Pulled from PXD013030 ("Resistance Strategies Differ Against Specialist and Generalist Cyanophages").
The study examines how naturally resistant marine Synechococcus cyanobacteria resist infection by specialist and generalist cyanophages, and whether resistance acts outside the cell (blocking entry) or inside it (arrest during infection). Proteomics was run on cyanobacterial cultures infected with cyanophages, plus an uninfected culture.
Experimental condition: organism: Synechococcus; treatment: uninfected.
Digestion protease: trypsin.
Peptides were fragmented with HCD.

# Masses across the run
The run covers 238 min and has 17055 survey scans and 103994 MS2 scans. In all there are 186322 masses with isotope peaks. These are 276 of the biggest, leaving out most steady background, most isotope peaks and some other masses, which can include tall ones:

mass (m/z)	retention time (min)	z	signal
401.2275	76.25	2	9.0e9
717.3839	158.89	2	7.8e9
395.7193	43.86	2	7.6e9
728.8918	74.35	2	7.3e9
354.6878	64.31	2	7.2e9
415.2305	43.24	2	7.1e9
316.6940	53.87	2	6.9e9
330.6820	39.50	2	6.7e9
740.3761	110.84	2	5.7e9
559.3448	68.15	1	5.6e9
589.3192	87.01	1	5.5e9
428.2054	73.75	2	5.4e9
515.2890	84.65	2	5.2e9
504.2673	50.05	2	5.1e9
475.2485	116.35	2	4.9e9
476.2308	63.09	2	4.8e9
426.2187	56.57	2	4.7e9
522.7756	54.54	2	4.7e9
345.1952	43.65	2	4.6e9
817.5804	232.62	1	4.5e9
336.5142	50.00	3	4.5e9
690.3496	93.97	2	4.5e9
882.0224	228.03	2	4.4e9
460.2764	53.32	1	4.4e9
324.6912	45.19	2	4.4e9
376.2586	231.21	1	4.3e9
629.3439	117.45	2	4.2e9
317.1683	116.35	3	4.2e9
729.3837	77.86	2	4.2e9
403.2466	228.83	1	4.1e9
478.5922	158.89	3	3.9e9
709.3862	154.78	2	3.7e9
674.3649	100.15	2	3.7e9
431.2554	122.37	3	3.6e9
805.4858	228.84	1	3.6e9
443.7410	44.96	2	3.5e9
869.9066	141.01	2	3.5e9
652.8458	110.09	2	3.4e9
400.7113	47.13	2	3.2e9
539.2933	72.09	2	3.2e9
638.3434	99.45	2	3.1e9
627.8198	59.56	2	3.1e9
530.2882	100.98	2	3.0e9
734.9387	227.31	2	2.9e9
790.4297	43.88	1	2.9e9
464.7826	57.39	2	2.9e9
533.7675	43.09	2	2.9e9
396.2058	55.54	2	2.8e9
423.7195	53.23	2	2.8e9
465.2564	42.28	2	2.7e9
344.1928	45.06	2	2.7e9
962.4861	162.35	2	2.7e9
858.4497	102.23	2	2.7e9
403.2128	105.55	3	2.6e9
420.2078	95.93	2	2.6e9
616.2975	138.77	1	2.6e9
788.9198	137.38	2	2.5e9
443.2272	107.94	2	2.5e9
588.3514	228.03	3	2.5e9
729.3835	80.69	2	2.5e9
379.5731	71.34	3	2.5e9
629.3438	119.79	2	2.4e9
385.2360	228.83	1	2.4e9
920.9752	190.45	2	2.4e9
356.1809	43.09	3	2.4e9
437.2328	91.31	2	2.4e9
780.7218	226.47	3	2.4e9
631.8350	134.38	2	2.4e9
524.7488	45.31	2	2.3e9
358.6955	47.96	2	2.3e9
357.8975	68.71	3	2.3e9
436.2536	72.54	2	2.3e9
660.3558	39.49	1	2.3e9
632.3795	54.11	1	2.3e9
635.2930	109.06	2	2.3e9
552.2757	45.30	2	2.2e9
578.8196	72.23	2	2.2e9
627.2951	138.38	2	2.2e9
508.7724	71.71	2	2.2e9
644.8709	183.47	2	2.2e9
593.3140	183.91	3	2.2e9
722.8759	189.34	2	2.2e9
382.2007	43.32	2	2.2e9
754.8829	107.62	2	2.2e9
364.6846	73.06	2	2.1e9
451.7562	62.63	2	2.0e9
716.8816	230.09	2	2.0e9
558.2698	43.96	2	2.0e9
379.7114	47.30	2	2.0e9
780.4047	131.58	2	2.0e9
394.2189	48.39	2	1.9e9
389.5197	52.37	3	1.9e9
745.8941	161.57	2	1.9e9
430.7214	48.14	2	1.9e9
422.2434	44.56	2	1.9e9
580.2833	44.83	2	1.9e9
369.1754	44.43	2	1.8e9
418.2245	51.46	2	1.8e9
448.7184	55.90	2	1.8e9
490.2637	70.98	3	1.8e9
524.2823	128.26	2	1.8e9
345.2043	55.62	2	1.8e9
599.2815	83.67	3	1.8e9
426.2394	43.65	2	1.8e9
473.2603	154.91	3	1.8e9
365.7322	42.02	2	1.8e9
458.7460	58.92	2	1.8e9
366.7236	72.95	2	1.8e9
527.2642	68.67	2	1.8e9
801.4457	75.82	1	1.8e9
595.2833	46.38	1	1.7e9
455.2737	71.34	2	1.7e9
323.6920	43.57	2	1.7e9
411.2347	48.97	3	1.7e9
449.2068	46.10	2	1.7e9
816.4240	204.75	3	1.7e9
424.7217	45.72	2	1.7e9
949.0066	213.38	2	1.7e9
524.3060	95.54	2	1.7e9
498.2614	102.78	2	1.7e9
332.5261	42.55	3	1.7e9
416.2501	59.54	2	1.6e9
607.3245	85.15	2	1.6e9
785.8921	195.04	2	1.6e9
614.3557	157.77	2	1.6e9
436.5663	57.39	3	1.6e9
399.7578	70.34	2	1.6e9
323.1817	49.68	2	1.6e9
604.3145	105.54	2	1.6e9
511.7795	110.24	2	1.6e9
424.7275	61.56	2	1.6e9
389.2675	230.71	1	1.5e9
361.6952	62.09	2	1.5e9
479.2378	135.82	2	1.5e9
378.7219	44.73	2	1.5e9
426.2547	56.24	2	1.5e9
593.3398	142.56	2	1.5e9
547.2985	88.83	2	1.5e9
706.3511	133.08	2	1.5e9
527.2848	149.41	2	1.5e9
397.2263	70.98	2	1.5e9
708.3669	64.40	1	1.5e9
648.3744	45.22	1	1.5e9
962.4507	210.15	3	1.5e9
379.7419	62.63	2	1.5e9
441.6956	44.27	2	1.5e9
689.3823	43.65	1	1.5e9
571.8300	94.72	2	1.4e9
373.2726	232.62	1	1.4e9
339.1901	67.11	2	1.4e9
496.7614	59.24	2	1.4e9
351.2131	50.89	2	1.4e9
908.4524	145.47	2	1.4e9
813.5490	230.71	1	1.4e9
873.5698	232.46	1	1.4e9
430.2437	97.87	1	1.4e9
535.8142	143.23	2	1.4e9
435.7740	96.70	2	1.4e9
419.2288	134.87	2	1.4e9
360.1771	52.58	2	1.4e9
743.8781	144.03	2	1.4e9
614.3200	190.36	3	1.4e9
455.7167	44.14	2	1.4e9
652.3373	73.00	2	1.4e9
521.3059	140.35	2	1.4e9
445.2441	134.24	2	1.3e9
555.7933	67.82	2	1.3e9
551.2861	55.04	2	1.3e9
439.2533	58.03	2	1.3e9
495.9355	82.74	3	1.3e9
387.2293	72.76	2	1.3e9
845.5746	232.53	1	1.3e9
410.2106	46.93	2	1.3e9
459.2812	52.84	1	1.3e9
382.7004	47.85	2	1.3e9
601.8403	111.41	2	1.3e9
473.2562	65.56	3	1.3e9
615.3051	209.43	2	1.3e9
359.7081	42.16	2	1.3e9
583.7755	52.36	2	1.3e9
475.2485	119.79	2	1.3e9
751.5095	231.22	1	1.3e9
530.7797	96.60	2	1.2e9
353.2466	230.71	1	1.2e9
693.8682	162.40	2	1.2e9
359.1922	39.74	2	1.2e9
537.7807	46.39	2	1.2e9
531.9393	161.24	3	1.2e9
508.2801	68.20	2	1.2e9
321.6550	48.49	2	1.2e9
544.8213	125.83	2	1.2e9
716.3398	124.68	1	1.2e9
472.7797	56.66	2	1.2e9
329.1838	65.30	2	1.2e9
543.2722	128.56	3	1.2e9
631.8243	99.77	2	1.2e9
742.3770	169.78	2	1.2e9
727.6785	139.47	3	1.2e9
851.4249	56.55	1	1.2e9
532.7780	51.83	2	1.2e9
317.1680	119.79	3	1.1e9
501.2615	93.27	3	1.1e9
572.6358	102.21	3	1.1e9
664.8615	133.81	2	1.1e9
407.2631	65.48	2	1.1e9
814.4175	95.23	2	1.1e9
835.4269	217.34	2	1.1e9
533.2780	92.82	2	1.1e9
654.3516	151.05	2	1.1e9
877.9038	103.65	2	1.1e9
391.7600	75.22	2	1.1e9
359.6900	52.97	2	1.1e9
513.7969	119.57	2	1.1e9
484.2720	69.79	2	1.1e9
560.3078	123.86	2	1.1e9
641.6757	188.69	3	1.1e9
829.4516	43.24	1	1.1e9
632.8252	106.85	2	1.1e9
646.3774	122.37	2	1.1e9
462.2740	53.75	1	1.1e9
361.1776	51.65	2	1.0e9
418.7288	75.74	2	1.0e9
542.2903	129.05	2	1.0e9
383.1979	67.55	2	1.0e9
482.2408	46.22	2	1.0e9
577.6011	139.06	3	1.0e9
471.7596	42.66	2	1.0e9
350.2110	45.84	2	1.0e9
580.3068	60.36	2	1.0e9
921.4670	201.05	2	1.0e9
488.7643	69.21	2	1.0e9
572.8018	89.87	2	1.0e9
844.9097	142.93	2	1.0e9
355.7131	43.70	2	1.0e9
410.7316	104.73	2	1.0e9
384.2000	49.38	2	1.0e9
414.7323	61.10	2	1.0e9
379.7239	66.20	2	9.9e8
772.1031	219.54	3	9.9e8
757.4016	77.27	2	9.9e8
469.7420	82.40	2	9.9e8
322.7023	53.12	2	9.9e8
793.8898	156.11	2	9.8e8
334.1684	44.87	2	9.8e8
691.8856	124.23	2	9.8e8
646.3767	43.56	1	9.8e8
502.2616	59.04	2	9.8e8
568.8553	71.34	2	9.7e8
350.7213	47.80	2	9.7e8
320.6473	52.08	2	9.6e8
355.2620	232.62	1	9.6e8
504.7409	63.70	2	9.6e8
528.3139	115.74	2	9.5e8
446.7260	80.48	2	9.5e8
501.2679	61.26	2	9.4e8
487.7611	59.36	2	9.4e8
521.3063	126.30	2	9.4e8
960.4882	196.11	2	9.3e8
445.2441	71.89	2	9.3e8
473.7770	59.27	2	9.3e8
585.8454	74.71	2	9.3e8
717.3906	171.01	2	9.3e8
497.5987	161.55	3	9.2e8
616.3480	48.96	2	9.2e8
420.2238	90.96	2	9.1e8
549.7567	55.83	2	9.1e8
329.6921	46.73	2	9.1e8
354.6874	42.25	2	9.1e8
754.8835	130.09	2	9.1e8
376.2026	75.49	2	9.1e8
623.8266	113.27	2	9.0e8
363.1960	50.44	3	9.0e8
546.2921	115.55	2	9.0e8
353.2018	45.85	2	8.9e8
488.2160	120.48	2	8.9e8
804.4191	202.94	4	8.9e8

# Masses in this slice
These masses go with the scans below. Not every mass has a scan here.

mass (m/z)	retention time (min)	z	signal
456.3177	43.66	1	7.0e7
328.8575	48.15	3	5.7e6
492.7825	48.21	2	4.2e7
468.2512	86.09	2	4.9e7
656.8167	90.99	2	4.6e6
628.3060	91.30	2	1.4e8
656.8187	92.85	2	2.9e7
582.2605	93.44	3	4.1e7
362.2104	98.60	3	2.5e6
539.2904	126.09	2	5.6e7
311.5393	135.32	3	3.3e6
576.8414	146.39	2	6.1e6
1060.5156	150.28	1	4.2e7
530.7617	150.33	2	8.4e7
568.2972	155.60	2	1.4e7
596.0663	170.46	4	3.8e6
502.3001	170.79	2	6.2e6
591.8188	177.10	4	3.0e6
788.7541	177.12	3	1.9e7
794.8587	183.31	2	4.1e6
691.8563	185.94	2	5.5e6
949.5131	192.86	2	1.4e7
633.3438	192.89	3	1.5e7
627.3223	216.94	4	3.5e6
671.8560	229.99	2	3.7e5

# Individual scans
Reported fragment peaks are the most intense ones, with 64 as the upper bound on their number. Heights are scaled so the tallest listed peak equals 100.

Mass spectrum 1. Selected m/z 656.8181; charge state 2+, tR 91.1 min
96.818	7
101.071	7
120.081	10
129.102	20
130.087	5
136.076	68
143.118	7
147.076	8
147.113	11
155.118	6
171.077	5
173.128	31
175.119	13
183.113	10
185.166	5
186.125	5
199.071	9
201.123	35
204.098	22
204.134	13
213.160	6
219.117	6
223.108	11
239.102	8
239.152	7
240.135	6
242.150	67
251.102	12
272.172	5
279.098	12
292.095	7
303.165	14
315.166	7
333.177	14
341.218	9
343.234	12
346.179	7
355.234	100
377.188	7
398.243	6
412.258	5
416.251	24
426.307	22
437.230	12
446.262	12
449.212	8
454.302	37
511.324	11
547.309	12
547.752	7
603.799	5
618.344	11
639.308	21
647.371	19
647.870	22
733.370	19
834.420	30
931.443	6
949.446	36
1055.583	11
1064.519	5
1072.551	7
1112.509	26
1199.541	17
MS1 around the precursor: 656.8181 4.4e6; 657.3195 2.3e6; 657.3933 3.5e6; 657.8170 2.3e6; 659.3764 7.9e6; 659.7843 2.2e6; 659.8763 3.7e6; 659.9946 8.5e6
Annotation:
129.102  y1-H2O
130.087  y1-NH3
136.076  imm. Y
147.113  y1
173.128  a2
183.113  b2-H2O
201.123  b2
315.166  y2-H2O
333.177  y2
346.179  b3-H2O
446.262  y3
547.309  y4
547.752  y9-H2O++
618.344  y5
733.370  y6
834.420  y7
931.443  y8-H2O
949.446  y8
1112.509  y9
1199.541  y10
Candidate peptides:
- LSYDTDATIE(cam)K (0.70)

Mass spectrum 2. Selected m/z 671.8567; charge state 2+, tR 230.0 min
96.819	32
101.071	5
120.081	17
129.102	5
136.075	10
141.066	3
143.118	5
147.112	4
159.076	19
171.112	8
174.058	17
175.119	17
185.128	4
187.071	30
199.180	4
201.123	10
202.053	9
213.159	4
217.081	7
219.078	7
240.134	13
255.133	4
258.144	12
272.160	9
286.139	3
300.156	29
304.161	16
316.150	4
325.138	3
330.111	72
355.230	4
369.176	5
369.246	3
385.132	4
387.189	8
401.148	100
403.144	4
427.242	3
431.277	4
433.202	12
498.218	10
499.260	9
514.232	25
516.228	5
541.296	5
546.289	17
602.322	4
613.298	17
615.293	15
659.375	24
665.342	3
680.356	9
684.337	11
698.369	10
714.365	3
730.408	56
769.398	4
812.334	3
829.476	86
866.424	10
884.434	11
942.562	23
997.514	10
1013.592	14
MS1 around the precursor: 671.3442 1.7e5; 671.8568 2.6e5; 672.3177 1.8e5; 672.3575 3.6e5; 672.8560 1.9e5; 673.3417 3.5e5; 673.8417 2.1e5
Annotation: none
Candidate peptides: no peptide assigned

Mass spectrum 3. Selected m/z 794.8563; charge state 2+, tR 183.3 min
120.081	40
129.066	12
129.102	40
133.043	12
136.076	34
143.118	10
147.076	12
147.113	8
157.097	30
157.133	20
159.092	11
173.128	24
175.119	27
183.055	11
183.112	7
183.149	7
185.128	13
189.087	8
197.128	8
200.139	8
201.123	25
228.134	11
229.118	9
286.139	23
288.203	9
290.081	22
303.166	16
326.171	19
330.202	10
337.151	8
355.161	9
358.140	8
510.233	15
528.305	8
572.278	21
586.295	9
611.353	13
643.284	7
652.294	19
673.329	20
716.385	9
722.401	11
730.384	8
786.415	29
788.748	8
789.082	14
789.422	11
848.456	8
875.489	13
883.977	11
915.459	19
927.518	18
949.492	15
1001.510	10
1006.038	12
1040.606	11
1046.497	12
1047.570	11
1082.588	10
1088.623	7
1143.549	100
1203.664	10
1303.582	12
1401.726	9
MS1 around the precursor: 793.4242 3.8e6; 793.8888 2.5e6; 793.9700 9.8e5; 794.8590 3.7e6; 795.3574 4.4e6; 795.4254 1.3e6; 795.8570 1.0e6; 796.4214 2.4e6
Annotation:
120.081  imm. F
129.102  a2
133.043  imm. C(cam)
136.076  imm. Y
157.097  b2
173.128  int. LS-CO
175.119  y1
183.112  int. LS-H2O
189.087  int. ST
201.123  int. LS
229.118  int. VE
286.139  b3
290.081  int. EC(cam)
358.140  int. PME
572.278  y9++
586.295  y4
643.284  y10-H2O++
652.294  y10++
673.329  y5
786.415  y6
915.459  y7
1046.497  y8
1143.549  y9
1303.582  y10
Candidate peptides:
- GVEC(cam)PMELSTYFR (0.99)

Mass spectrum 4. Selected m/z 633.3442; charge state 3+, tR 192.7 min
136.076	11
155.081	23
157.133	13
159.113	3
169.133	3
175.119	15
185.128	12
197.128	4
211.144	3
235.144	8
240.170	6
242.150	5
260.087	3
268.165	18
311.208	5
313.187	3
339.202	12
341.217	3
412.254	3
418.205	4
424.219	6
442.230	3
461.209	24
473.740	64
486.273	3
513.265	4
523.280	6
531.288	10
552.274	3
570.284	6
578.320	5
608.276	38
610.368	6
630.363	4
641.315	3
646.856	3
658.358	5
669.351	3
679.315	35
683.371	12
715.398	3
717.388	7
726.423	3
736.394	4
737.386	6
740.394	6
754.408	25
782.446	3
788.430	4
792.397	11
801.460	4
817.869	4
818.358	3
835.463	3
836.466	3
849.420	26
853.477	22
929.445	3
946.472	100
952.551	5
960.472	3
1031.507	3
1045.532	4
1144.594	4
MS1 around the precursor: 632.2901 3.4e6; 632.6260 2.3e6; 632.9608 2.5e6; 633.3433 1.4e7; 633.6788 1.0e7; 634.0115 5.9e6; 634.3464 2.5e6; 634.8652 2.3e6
Annotation:
155.081  int. PG
157.133  a2
169.133  int. VP-CO
175.119  y1
185.128  b2
197.128  int. VP
242.150  int. AGL
268.165  int. PGL
313.187  int. AGLA
339.202  int. PGLA
341.217  int. GLAV
424.219  b4-H2O
442.230  b4
461.209  y4
473.740  y9++
486.273  int. PGLAF
513.265  b5
552.274  b6-H2O
570.284  b6
608.276  y5
679.315  y6
683.371  b7
736.394  b8-H2O
737.386  b8-NH3
754.408  b8
792.397  y7
835.463  b9-H2O
849.420  y8
853.477  b9
929.445  y9-NH3
946.472  y9
952.551  b10
1045.532  y10
Candidate peptides:
- ALEQAGLAVVPGLAFGNDR (0.99)

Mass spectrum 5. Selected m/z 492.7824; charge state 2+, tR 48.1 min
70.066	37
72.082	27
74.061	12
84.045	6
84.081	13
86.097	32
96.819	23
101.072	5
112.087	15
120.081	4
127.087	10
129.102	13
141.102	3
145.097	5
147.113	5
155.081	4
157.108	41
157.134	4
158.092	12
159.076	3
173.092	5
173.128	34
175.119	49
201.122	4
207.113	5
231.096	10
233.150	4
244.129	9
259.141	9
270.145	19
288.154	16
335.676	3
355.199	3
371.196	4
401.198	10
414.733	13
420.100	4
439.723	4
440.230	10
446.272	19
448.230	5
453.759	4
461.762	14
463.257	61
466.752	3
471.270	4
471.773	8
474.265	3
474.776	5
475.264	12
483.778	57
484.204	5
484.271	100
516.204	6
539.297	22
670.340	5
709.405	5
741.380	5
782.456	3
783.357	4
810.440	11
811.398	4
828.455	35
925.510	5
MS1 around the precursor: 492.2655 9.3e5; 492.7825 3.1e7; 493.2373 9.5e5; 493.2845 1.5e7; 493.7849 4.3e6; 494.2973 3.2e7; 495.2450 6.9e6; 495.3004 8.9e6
Annotation:
70.066  imm. P
72.082  imm. V
74.061  imm. T
84.045  imm. E-H2O
86.097  imm. L/I
112.087  imm. R-NH3
157.108  y1-H2O
158.092  y1-NH3
159.076  int. GT
175.119  y1
259.141  y2-NH3
355.199  b7++
414.733  y8++
446.272  y4
483.778  precursor-H2O++
484.271  precursor-NH3++
539.297  b5
709.405  b7
782.456  a8
810.440  b8
828.455  y8
Candidate peptides:
- RPVGELGTR (0.85)

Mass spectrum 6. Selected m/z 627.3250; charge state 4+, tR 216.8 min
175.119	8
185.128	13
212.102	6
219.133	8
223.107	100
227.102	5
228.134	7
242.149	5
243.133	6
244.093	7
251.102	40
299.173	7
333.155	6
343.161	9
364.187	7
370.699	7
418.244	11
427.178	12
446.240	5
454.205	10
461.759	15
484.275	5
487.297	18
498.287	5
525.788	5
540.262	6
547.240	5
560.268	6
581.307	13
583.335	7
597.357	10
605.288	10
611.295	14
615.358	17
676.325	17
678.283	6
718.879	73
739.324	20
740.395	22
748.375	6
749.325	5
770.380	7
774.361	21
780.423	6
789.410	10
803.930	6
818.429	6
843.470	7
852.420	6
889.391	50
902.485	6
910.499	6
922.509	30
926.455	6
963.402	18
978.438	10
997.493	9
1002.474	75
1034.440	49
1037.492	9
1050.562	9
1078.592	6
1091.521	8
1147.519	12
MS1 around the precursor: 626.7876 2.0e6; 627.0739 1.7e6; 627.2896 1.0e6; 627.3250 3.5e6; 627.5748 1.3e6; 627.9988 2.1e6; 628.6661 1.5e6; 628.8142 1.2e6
Annotation:
175.119  y1
185.128  b2
461.759  y8++
498.287  b5
525.788  y10++
581.307  y11-NH3++
583.335  y5
597.357  b6
748.375  y14++
922.509  y8
1050.562  y10
Candidate peptides:
- ALLEAVINDADAMQGAPELSIAHR as its M+1 isotope (0.90)

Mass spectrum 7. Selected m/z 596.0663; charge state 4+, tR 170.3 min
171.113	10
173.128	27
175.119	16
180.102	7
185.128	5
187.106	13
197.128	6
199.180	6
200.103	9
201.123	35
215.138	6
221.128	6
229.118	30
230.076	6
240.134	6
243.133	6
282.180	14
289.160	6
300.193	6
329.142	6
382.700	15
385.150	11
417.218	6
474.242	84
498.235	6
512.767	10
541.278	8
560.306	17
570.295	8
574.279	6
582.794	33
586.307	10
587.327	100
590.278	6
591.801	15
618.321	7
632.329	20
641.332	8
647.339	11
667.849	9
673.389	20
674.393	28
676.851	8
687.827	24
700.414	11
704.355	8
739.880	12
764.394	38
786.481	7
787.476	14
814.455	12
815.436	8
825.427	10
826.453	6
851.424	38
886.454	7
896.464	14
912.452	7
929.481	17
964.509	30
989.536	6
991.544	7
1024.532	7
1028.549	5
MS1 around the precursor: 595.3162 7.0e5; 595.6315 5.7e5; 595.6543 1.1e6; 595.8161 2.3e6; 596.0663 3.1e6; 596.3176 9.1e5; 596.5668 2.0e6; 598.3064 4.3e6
Annotation:
171.113  int. VA
173.128  int. TV-CO
175.119  y1
185.128  int. LA
197.128  b2-CH4SO
200.103  int. AQ
201.123  int. TV
230.076  int. DN
289.160  y2
417.218  y3
474.242  y4
512.767  b10++
541.278  b11++
570.295  y5-NH3
582.794  b12-H2O++
587.327  y5
591.801  b12++
632.329  b13-H2O++
641.332  b13++
667.849  b14-H2O++
676.851  b14++
700.414  y6
814.455  y7
825.427  b8
896.464  b9
912.452  y8-NH3
929.481  y8
1024.532  b10
1028.549  y9
Candidate peptides:
- LM(ox)LAHTAAAQGTVAVDNILGQNR as its M+1 isotope (0.90)
- LMLAH(ox)TAAAQGTVAVDNILGQNR as its M+1 isotope (0.10)

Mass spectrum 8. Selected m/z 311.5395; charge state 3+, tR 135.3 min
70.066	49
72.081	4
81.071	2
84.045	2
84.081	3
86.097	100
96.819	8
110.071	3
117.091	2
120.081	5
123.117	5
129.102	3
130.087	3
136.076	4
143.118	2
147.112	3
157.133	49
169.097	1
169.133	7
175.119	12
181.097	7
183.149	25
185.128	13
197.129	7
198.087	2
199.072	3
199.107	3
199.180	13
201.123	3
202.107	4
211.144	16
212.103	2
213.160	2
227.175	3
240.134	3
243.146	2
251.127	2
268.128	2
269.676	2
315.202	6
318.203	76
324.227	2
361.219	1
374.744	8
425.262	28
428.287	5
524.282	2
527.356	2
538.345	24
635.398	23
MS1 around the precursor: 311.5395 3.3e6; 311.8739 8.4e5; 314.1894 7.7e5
Annotation:
70.066  imm. P
86.097  imm. L/I
110.071  imm. H
157.133  a2
175.119  y1
183.149  int. LP-CO
185.128  b2
199.180  int. LL-CO
211.144  int. LP
227.175  int. LL
269.676  y4++
318.203  y5++
324.227  int. LLP
374.744  y6++
425.262  y3
538.345  y4
635.398  y5
Candidate peptides:
- ALLPLLHR (0.99)

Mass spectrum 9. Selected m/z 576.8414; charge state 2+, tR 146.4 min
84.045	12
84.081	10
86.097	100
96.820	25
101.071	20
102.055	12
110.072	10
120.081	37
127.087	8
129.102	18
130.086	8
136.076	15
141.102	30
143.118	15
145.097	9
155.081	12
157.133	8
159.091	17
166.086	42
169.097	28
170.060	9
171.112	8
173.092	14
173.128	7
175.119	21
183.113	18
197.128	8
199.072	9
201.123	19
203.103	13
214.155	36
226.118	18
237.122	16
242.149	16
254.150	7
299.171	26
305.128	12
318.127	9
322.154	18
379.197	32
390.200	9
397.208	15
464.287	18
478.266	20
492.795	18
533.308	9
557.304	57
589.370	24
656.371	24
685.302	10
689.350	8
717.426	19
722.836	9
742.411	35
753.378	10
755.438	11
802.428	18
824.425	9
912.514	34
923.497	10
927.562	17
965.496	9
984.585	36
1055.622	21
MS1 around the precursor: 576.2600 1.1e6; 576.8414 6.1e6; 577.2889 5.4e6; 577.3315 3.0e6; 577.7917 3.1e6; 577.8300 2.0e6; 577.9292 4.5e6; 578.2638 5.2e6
Annotation:
84.045  imm. Q-NH3
86.097  imm. L/I
101.071  imm. Q
141.102  a2
169.097  b2
175.119  y1
226.118  b3
464.287  y8++
492.795  y9++
589.370  y5
717.426  y6
927.562  y8
984.585  y9
1055.622  y10
Candidate peptides:
- PAGPLQSLTLR (0.99)

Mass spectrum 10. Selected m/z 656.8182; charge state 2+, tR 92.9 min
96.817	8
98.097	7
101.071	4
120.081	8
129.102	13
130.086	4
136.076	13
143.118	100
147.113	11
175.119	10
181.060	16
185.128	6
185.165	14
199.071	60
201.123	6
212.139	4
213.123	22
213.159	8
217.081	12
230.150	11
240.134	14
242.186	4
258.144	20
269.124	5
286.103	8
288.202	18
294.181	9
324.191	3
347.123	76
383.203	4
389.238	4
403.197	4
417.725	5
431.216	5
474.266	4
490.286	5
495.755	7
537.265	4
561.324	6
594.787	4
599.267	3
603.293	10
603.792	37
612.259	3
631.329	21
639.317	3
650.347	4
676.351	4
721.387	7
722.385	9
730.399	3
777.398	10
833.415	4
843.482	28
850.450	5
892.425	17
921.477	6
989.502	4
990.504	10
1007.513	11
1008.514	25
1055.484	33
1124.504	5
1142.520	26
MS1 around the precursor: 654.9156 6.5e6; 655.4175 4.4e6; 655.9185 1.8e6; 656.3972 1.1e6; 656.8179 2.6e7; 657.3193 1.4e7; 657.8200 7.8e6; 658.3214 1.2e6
Annotation:
129.102  y1-H2O
130.086  y1-NH3
136.076  imm. Y
143.118  a1
147.113  y1
230.150  a2
240.134  b2-H2O
258.144  b2
389.238  y3
403.197  b3-H2O
490.286  y4
561.324  y5
676.351  y6
777.398  y7
892.425  y8
1055.484  y9
1124.504  y10-H2O
1142.520  y10
Candidate peptides:
- (cam)-LSYDTDATIEK (0.80)

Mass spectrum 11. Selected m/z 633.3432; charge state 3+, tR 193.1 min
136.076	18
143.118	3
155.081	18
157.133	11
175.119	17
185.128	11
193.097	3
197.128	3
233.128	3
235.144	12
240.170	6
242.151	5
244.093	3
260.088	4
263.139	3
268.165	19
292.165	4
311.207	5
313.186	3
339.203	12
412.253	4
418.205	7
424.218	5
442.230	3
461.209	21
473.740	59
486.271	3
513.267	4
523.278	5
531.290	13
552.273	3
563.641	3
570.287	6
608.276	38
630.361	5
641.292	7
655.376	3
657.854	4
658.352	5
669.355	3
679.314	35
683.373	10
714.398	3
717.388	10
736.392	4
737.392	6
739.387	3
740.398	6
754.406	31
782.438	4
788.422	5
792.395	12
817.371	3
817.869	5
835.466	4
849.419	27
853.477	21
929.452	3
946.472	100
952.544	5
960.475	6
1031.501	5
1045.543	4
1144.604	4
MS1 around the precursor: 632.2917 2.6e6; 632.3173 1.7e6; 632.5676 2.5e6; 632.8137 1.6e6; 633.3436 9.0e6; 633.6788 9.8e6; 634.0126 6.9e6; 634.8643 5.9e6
The same precursor as scan 4 and at about the same time. The peaks in common include scan 4's y4, y5, y6, y7, y8, y9, y9++ and y10.
Annotation:
155.081  int. PG
157.133  a2
175.119  y1
185.128  b2
197.128  int. VP
242.151  int. AGL
268.165  int. PGL
313.186  int. AGLA
339.203  int. PGLA
424.218  b4-H2O
442.230  b4
461.209  y4
473.740  y9++
486.271  int. PGLAF
513.267  b5
523.278  y10++
552.273  b6-H2O
570.287  b6
608.276  y5
655.376  a7
679.314  y6
683.373  b7
736.392  b8-H2O
754.406  b8
792.395  y7
835.466  b9-H2O
849.419  y8
853.477  b9
929.452  y9-NH3
946.472  y9
952.544  b10
1045.543  y10
1144.604  y11
Candidate peptides:
- ALEQAGLAVVPGLAFGNDR (0.99)

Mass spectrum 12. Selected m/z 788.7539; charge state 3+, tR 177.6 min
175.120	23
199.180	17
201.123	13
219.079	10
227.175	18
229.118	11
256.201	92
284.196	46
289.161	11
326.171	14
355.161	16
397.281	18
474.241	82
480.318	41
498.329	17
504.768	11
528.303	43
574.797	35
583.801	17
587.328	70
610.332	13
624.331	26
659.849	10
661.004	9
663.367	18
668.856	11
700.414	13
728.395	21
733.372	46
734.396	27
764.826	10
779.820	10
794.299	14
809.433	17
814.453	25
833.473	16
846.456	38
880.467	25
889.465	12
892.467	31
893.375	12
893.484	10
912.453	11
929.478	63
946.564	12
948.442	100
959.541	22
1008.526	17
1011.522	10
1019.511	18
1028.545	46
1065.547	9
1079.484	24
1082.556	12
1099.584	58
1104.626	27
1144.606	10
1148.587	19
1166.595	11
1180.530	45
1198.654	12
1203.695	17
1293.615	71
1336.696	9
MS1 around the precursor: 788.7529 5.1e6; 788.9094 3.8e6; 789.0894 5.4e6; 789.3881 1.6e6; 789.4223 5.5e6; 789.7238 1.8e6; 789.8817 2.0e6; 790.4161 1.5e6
Annotation:
175.120  y1
199.180  int. IL-CO
201.123  int. TV
227.175  int. IL
284.196  int. ILG
289.161  y2
474.241  y4
504.768  b10++
574.797  b12-H2O++
583.801  b12++
587.328  y5
624.331  b13-H2O++
659.849  b14-H2O++
668.856  b14++
700.414  y6
809.433  b8
814.453  y7
880.467  b9
889.465  b18++
912.453  y8-NH3
929.478  y8
1008.526  b10
1011.522  y9-NH3
1028.545  y9
1065.547  b11
1082.556  y10-NH3
1099.584  y10
1148.587  b12-H2O
1166.595  b12
1198.654  y11
1336.696  b14
Candidate peptides:
- LMLAHTAAAQGTVAVDNILGQNR (0.98)

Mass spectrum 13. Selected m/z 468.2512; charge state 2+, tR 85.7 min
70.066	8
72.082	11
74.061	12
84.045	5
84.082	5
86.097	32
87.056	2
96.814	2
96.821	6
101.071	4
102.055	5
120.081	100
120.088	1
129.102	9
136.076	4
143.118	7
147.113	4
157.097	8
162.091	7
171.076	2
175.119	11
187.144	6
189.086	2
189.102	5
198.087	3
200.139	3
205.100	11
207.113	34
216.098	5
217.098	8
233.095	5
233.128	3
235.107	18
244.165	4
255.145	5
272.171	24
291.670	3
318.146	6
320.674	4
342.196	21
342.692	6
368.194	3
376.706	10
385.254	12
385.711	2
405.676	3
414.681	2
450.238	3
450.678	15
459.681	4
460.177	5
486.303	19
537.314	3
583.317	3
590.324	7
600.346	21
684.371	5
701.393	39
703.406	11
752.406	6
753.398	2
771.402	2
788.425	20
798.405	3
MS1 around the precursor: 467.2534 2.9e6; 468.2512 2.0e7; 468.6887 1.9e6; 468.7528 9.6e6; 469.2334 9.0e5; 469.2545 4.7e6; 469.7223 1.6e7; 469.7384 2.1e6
Annotation:
70.066  imm. P
74.061  imm. T
86.097  imm. L/I
87.056  imm. N
120.081  imm. F
171.076  int. ST-H2O
175.119  y1
189.086  int. ST
198.087  int. TN-H2O
207.113  a2
216.098  int. TN
217.098  b2-H2O
235.107  b2
255.145  y2-NH3
272.171  y2
291.670  y5-H2O++
318.146  b3-H2O
342.196  y6-H2O++
385.254  y3
385.711  y7-H2O++
486.303  y4
583.317  y5-NH3
600.346  y5
684.371  y6-NH3
701.393  y6
771.402  y7-NH3
788.425  y7
Candidate peptides:
- FSTNTLPR (0.99)

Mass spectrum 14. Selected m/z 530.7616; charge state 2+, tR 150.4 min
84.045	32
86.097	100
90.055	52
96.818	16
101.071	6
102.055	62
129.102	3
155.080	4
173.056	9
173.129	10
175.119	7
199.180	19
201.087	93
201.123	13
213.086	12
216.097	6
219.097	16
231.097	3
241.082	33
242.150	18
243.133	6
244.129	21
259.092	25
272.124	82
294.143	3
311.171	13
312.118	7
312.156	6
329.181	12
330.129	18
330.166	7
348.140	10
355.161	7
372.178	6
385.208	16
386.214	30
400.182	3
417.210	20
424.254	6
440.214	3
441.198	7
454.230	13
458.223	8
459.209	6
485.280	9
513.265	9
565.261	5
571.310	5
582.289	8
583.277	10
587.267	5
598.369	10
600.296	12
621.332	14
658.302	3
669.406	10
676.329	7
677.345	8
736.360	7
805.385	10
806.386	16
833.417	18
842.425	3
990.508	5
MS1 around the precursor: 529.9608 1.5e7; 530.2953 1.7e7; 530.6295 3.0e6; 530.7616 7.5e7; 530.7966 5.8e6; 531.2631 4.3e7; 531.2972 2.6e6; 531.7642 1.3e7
Annotation:
84.045  imm. E-H2O
86.097  imm. L/I
90.055  y1
101.071  imm. Q
102.055  imm. E
173.056  b2
173.129  int. SI-CO
201.087  y2-H2O
201.123  int. SI
216.097  int. QS
219.097  y2
231.097  int. EE-CO
241.082  int. EE-H2O
242.150  int. IQ
243.133  int. IE
244.129  a3
259.092  int. EE
272.124  b3
311.171  int. IQS-H2O
312.156  int. SIE-H2O
329.181  int. IQS
330.129  y3-H2O
330.166  int. SIE
348.140  y3
372.178  int. IEE
385.208  b4
458.223  int. QSIE
459.209  int. SIEE
513.265  b5
582.289  b6-H2O
583.277  b6-NH3
600.296  b6
658.302  y6-H2O
842.425  b8
Candidate peptides:
- DGVIQSIEEA (0.99)
Probable second peptide in the scan: RAYGIDEIALVPGGR, 3+, precursor 529.63. Ions: y1 175.119, y4 386.214, y5 485.280, y6 598.369, y7 669.406, b7 805.385

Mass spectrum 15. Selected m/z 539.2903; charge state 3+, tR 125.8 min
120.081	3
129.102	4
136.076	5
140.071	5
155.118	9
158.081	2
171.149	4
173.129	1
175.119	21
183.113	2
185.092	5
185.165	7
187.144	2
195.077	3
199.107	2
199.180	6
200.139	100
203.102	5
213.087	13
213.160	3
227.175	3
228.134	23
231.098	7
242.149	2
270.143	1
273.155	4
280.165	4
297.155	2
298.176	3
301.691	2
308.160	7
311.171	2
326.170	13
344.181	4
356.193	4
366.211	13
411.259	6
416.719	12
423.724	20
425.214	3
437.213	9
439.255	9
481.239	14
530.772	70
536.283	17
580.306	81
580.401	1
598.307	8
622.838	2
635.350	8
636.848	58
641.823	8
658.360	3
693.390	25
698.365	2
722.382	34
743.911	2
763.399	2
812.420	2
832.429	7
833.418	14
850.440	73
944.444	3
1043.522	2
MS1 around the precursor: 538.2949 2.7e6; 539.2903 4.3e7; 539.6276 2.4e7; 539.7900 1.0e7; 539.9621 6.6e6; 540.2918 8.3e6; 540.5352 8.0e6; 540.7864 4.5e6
Annotation:
175.119  y1
185.165  int. LV-CO
199.180  int. IL-CO
203.102  a2
213.087  b2-H2O
213.160  int. LV
227.175  int. IL
231.098  b2
301.691  y5++
326.170  b3-H2O
344.181  b3
366.211  y6++
423.724  y7++
439.255  b4-H2O
481.239  y8++
530.772  y9++
580.306  y10++
636.848  y11++
693.390  y12++
743.911  y13++
944.444  y8-NH3
Candidate peptides:
- ETILVVDDEASIRR (0.90)

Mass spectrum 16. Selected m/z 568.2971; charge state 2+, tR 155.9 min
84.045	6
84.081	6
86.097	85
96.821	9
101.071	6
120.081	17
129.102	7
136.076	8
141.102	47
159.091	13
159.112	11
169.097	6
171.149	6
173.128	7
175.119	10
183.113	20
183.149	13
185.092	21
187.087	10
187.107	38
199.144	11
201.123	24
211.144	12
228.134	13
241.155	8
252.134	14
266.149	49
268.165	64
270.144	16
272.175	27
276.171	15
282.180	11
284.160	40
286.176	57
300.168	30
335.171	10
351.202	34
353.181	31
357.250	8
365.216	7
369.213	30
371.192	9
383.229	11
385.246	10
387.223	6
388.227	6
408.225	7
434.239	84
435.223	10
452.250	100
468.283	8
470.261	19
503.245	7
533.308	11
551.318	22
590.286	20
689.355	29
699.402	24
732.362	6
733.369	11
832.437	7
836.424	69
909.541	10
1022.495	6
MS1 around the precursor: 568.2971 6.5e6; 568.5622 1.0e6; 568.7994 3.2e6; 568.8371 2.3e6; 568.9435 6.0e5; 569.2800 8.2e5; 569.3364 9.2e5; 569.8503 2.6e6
Annotation:
86.097  imm. L/I
120.081  imm. F
159.091  imm. W
175.119  y1
252.134  y4++
272.175  a2
300.168  b2
388.227  y3
503.245  y8-NH3++
590.286  y5
689.355  y6
836.424  y7
1022.495  y8
Candidate peptides:
- IWFVSDNVR (0.99)

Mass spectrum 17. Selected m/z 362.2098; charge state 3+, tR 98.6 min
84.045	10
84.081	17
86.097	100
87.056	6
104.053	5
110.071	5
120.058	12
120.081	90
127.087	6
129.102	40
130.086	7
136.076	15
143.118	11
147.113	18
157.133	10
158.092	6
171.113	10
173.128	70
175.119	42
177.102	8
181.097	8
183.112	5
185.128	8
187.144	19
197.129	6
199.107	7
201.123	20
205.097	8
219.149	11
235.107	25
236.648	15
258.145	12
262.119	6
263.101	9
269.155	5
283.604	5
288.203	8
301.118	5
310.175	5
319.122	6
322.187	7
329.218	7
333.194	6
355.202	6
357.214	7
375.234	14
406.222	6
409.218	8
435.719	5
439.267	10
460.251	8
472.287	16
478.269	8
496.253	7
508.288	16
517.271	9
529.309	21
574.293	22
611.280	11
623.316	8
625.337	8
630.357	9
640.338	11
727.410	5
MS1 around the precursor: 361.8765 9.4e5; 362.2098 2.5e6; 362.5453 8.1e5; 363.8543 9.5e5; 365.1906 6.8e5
Annotation:
86.097  imm. L/I
158.092  y1-NH3
173.128  a2
175.119  y1
183.112  b2-H2O
201.123  b2
236.648  y4++
258.145  b3
329.218  a4
355.202  y7-H2O++
357.214  b4
375.234  y3
472.287  y4
529.309  y5
630.357  y6
727.410  y7
Candidate peptides:
- SLGVPTGPTVR as its M+1 isotope (0.99)

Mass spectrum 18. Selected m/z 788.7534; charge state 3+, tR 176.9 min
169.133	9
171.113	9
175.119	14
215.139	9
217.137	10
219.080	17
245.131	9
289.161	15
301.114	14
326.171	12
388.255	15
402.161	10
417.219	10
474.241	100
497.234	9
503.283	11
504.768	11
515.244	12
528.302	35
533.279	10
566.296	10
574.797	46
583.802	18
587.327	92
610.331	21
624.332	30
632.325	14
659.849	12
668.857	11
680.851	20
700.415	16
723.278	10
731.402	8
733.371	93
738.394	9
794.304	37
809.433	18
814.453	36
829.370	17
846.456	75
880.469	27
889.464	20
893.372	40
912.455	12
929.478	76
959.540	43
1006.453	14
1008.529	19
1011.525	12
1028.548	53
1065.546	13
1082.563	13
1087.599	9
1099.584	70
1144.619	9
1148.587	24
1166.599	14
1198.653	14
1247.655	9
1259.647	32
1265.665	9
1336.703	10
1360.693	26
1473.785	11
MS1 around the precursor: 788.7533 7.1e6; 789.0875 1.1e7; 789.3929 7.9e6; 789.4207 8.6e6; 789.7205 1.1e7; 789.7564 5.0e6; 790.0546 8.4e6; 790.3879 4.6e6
The same precursor as scan 12. Shared peaks include that scan's y4, y5, y6, y7, y8, y9, y10 and y11.
Annotation:
171.113  int. VA
175.119  y1
217.137  a2
245.131  b2
289.161  y2
417.219  y3
474.241  y4
504.768  b10++
533.279  b11++
574.797  b12-H2O++
583.802  b12++
587.327  y5
624.332  b13-H2O++
659.849  b14-H2O++
668.857  b14++
700.415  y6
738.394  b7
809.433  b8
814.453  y7
880.469  b9
889.464  b18++
912.455  y8-NH3
929.478  y8
1008.529  b10
1011.525  y9-NH3
1028.548  y9
1065.546  b11
1082.563  y10-NH3
1099.584  y10
1148.587  b12-H2O
1166.599  b12
1198.653  y11
1247.655  b13-H2O
1265.665  b13
1336.703  b14
Candidate peptides:
- LMLAHTAAAQGTVAVDNILGQNR (0.99)

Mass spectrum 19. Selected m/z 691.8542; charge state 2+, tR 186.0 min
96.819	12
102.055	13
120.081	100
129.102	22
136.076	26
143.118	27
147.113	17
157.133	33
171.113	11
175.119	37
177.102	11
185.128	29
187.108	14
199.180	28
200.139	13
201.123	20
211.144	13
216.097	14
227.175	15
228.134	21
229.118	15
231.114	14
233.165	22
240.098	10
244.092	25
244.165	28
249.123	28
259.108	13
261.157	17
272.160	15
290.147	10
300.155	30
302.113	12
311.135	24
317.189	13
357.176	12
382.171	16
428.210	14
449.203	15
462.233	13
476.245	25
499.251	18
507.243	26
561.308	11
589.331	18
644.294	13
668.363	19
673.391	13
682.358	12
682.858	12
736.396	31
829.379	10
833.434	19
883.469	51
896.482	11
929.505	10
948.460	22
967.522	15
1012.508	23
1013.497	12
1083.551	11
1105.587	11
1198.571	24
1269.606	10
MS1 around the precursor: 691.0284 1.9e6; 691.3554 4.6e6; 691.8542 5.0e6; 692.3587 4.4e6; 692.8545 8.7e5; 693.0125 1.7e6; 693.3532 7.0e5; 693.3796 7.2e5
Annotation:
102.055  imm. E
120.081  imm. F
157.133  a2
175.119  y1
185.128  b2
272.160  a3
290.147  y2
300.155  b3
476.245  y4
589.331  y5
736.396  y6
883.469  y7
1012.508  y8
1083.551  y9
1198.571  y10
1269.606  y11
Candidate peptides:
- LADAEFFLSVDR (0.99)

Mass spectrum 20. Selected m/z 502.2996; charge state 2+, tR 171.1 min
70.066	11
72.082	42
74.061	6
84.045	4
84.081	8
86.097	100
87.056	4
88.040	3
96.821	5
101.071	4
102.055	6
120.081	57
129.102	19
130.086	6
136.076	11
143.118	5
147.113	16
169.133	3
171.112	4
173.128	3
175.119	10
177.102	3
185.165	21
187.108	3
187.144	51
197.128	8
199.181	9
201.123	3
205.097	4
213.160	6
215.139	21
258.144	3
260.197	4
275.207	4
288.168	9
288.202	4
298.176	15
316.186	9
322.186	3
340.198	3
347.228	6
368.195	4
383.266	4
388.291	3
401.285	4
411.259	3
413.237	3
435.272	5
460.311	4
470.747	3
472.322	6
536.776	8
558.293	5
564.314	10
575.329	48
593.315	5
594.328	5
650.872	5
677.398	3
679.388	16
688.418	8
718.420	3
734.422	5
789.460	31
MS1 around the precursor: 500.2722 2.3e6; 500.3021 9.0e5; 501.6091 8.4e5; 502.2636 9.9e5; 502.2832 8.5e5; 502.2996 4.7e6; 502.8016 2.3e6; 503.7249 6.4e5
Annotation:
70.066  imm. P
72.082  imm. V
74.061  a1
86.097  imm. L/I
120.081  imm. F
175.119  y1
187.144  a2
197.128  b2-H2O
215.139  b2
288.168  y5++
298.176  b3-H2O
316.186  b3
411.259  b4-H2O
575.329  y5
688.418  y6
789.460  y7
Candidate peptides:
- TLTLPFVGR (0.95)

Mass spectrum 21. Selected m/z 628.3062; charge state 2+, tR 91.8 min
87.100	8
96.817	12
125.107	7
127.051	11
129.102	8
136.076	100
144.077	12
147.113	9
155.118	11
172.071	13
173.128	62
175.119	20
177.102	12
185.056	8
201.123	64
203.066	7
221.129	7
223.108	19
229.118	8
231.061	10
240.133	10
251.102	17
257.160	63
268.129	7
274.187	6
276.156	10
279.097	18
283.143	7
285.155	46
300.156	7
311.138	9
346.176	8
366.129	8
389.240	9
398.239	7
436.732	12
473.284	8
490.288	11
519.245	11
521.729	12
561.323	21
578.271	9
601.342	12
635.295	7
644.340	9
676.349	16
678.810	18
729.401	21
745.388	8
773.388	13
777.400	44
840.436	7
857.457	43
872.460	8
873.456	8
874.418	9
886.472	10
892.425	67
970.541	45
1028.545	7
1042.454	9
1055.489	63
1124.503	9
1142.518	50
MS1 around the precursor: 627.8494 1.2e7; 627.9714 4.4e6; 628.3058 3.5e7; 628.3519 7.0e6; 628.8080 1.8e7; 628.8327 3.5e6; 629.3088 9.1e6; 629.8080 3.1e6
Annotation:
129.102  y1-H2O
136.076  imm. Y
147.113  y1
173.128  a2
201.123  b2
223.108  int. SY-CO
251.102  int. SY
276.156  y2
279.097  int. YD
346.176  b3-H2O
366.129  int. SYD
389.240  y3
490.288  y4
519.245  y9-H2O++
561.323  y5
676.349  y6
777.400  y7
874.418  y8-H2O
892.425  y8
1055.489  y9
1124.503  y10-H2O
1142.518  y10
Candidate peptides:
- LSYDTDATIEK (0.99)

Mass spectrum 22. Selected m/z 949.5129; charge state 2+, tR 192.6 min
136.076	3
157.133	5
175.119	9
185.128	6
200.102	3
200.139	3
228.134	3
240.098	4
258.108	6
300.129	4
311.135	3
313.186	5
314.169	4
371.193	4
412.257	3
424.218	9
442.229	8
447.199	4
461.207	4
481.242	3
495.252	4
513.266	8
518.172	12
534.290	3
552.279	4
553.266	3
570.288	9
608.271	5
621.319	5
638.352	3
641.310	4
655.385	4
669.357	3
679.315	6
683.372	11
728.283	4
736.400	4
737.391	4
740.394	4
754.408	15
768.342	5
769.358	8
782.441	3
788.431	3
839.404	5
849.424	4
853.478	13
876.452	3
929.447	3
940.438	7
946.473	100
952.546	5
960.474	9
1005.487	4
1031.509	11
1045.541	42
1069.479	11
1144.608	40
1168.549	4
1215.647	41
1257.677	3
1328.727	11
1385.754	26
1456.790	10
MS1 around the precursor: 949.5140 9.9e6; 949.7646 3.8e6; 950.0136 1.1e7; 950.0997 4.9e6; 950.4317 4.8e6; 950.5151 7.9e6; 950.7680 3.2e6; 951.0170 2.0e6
The same neutral mass as scan 4, at another charge and at about the same time. The peaks in common include that scan's b9, b10, y1, y4, y6, y8, y9 and y10.
Annotation:
157.133  a2
175.119  y1
185.128  b2
200.102  int. QA
240.098  int. EQ-H2O
258.108  int. EQ
313.186  int. AGLA
314.169  b3
371.193  int. LEQ
424.218  b4-H2O
442.229  b4
461.207  y4
495.252  b5-H2O
513.266  b5
552.279  b6-H2O
553.266  b6-NH3
570.288  b6
679.315  y6
683.372  b7
736.400  b8-H2O
754.408  b8
849.424  y8
853.478  b9
929.447  y9-NH3
946.473  y9
952.546  b10
1045.541  y10
1144.608  y11
1215.647  y12
1328.727  y13
1385.754  y14
1456.790  y15
Candidate peptides:
- ALEQAGLAVVPGLAFGNDR (0.99)

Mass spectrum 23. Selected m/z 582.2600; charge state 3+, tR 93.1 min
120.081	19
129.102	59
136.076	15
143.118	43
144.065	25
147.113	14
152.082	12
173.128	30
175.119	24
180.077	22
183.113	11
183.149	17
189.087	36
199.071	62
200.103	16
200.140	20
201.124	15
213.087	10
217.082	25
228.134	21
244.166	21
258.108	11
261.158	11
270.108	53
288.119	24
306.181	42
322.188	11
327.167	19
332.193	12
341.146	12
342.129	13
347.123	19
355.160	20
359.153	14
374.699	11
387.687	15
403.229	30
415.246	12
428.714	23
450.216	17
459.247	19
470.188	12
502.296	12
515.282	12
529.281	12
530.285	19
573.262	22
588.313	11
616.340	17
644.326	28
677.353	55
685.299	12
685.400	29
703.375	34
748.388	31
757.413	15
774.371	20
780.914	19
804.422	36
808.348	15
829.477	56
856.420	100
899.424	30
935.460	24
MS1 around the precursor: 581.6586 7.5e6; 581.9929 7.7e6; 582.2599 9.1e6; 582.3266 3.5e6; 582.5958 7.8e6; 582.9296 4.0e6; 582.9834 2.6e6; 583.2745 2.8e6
Annotation: none
Candidate peptides: no peptide assigned

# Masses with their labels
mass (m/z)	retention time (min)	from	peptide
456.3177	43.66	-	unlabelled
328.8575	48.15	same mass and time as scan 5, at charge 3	RPVGELGTR
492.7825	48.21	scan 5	RPVGELGTR
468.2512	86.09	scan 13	FSTNTLPR
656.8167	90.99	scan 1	LSYDTDATIE(cam)K (uncertain)
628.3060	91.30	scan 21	LSYDTDATIEK
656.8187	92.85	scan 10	(cam)-LSYDTDATIEK (uncertain)
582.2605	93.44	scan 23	unlabelled
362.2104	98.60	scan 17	SLGVPTGPTVR as its M+1 isotope
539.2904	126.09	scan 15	ETILVVDDEASIRR
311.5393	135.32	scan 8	ALLPLLHR
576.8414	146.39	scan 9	PAGPLQSLTLR
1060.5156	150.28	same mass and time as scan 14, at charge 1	DGVIQSIEEA
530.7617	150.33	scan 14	DGVIQSIEEA
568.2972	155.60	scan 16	IWFVSDNVR
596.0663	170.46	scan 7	LM(ox)LAHTAAAQGTVAVDNILGQNR as its M+1 isotope (site uncertain)
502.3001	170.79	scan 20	TLTLPFVGR
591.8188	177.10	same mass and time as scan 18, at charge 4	LMLAHTAAAQGTVAVDNILGQNR
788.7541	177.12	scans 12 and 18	LMLAHTAAAQGTVAVDNILGQNR
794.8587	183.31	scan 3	GVEC(cam)PMELSTYFR
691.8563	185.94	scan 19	LADAEFFLSVDR
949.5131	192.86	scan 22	ALEQAGLAVVPGLAFGNDR
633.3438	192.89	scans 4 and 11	ALEQAGLAVVPGLAFGNDR
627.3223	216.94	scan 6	ALLEAVINDADAMQGAPELSIAHR as its M+1 isotope
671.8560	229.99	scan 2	unlabelled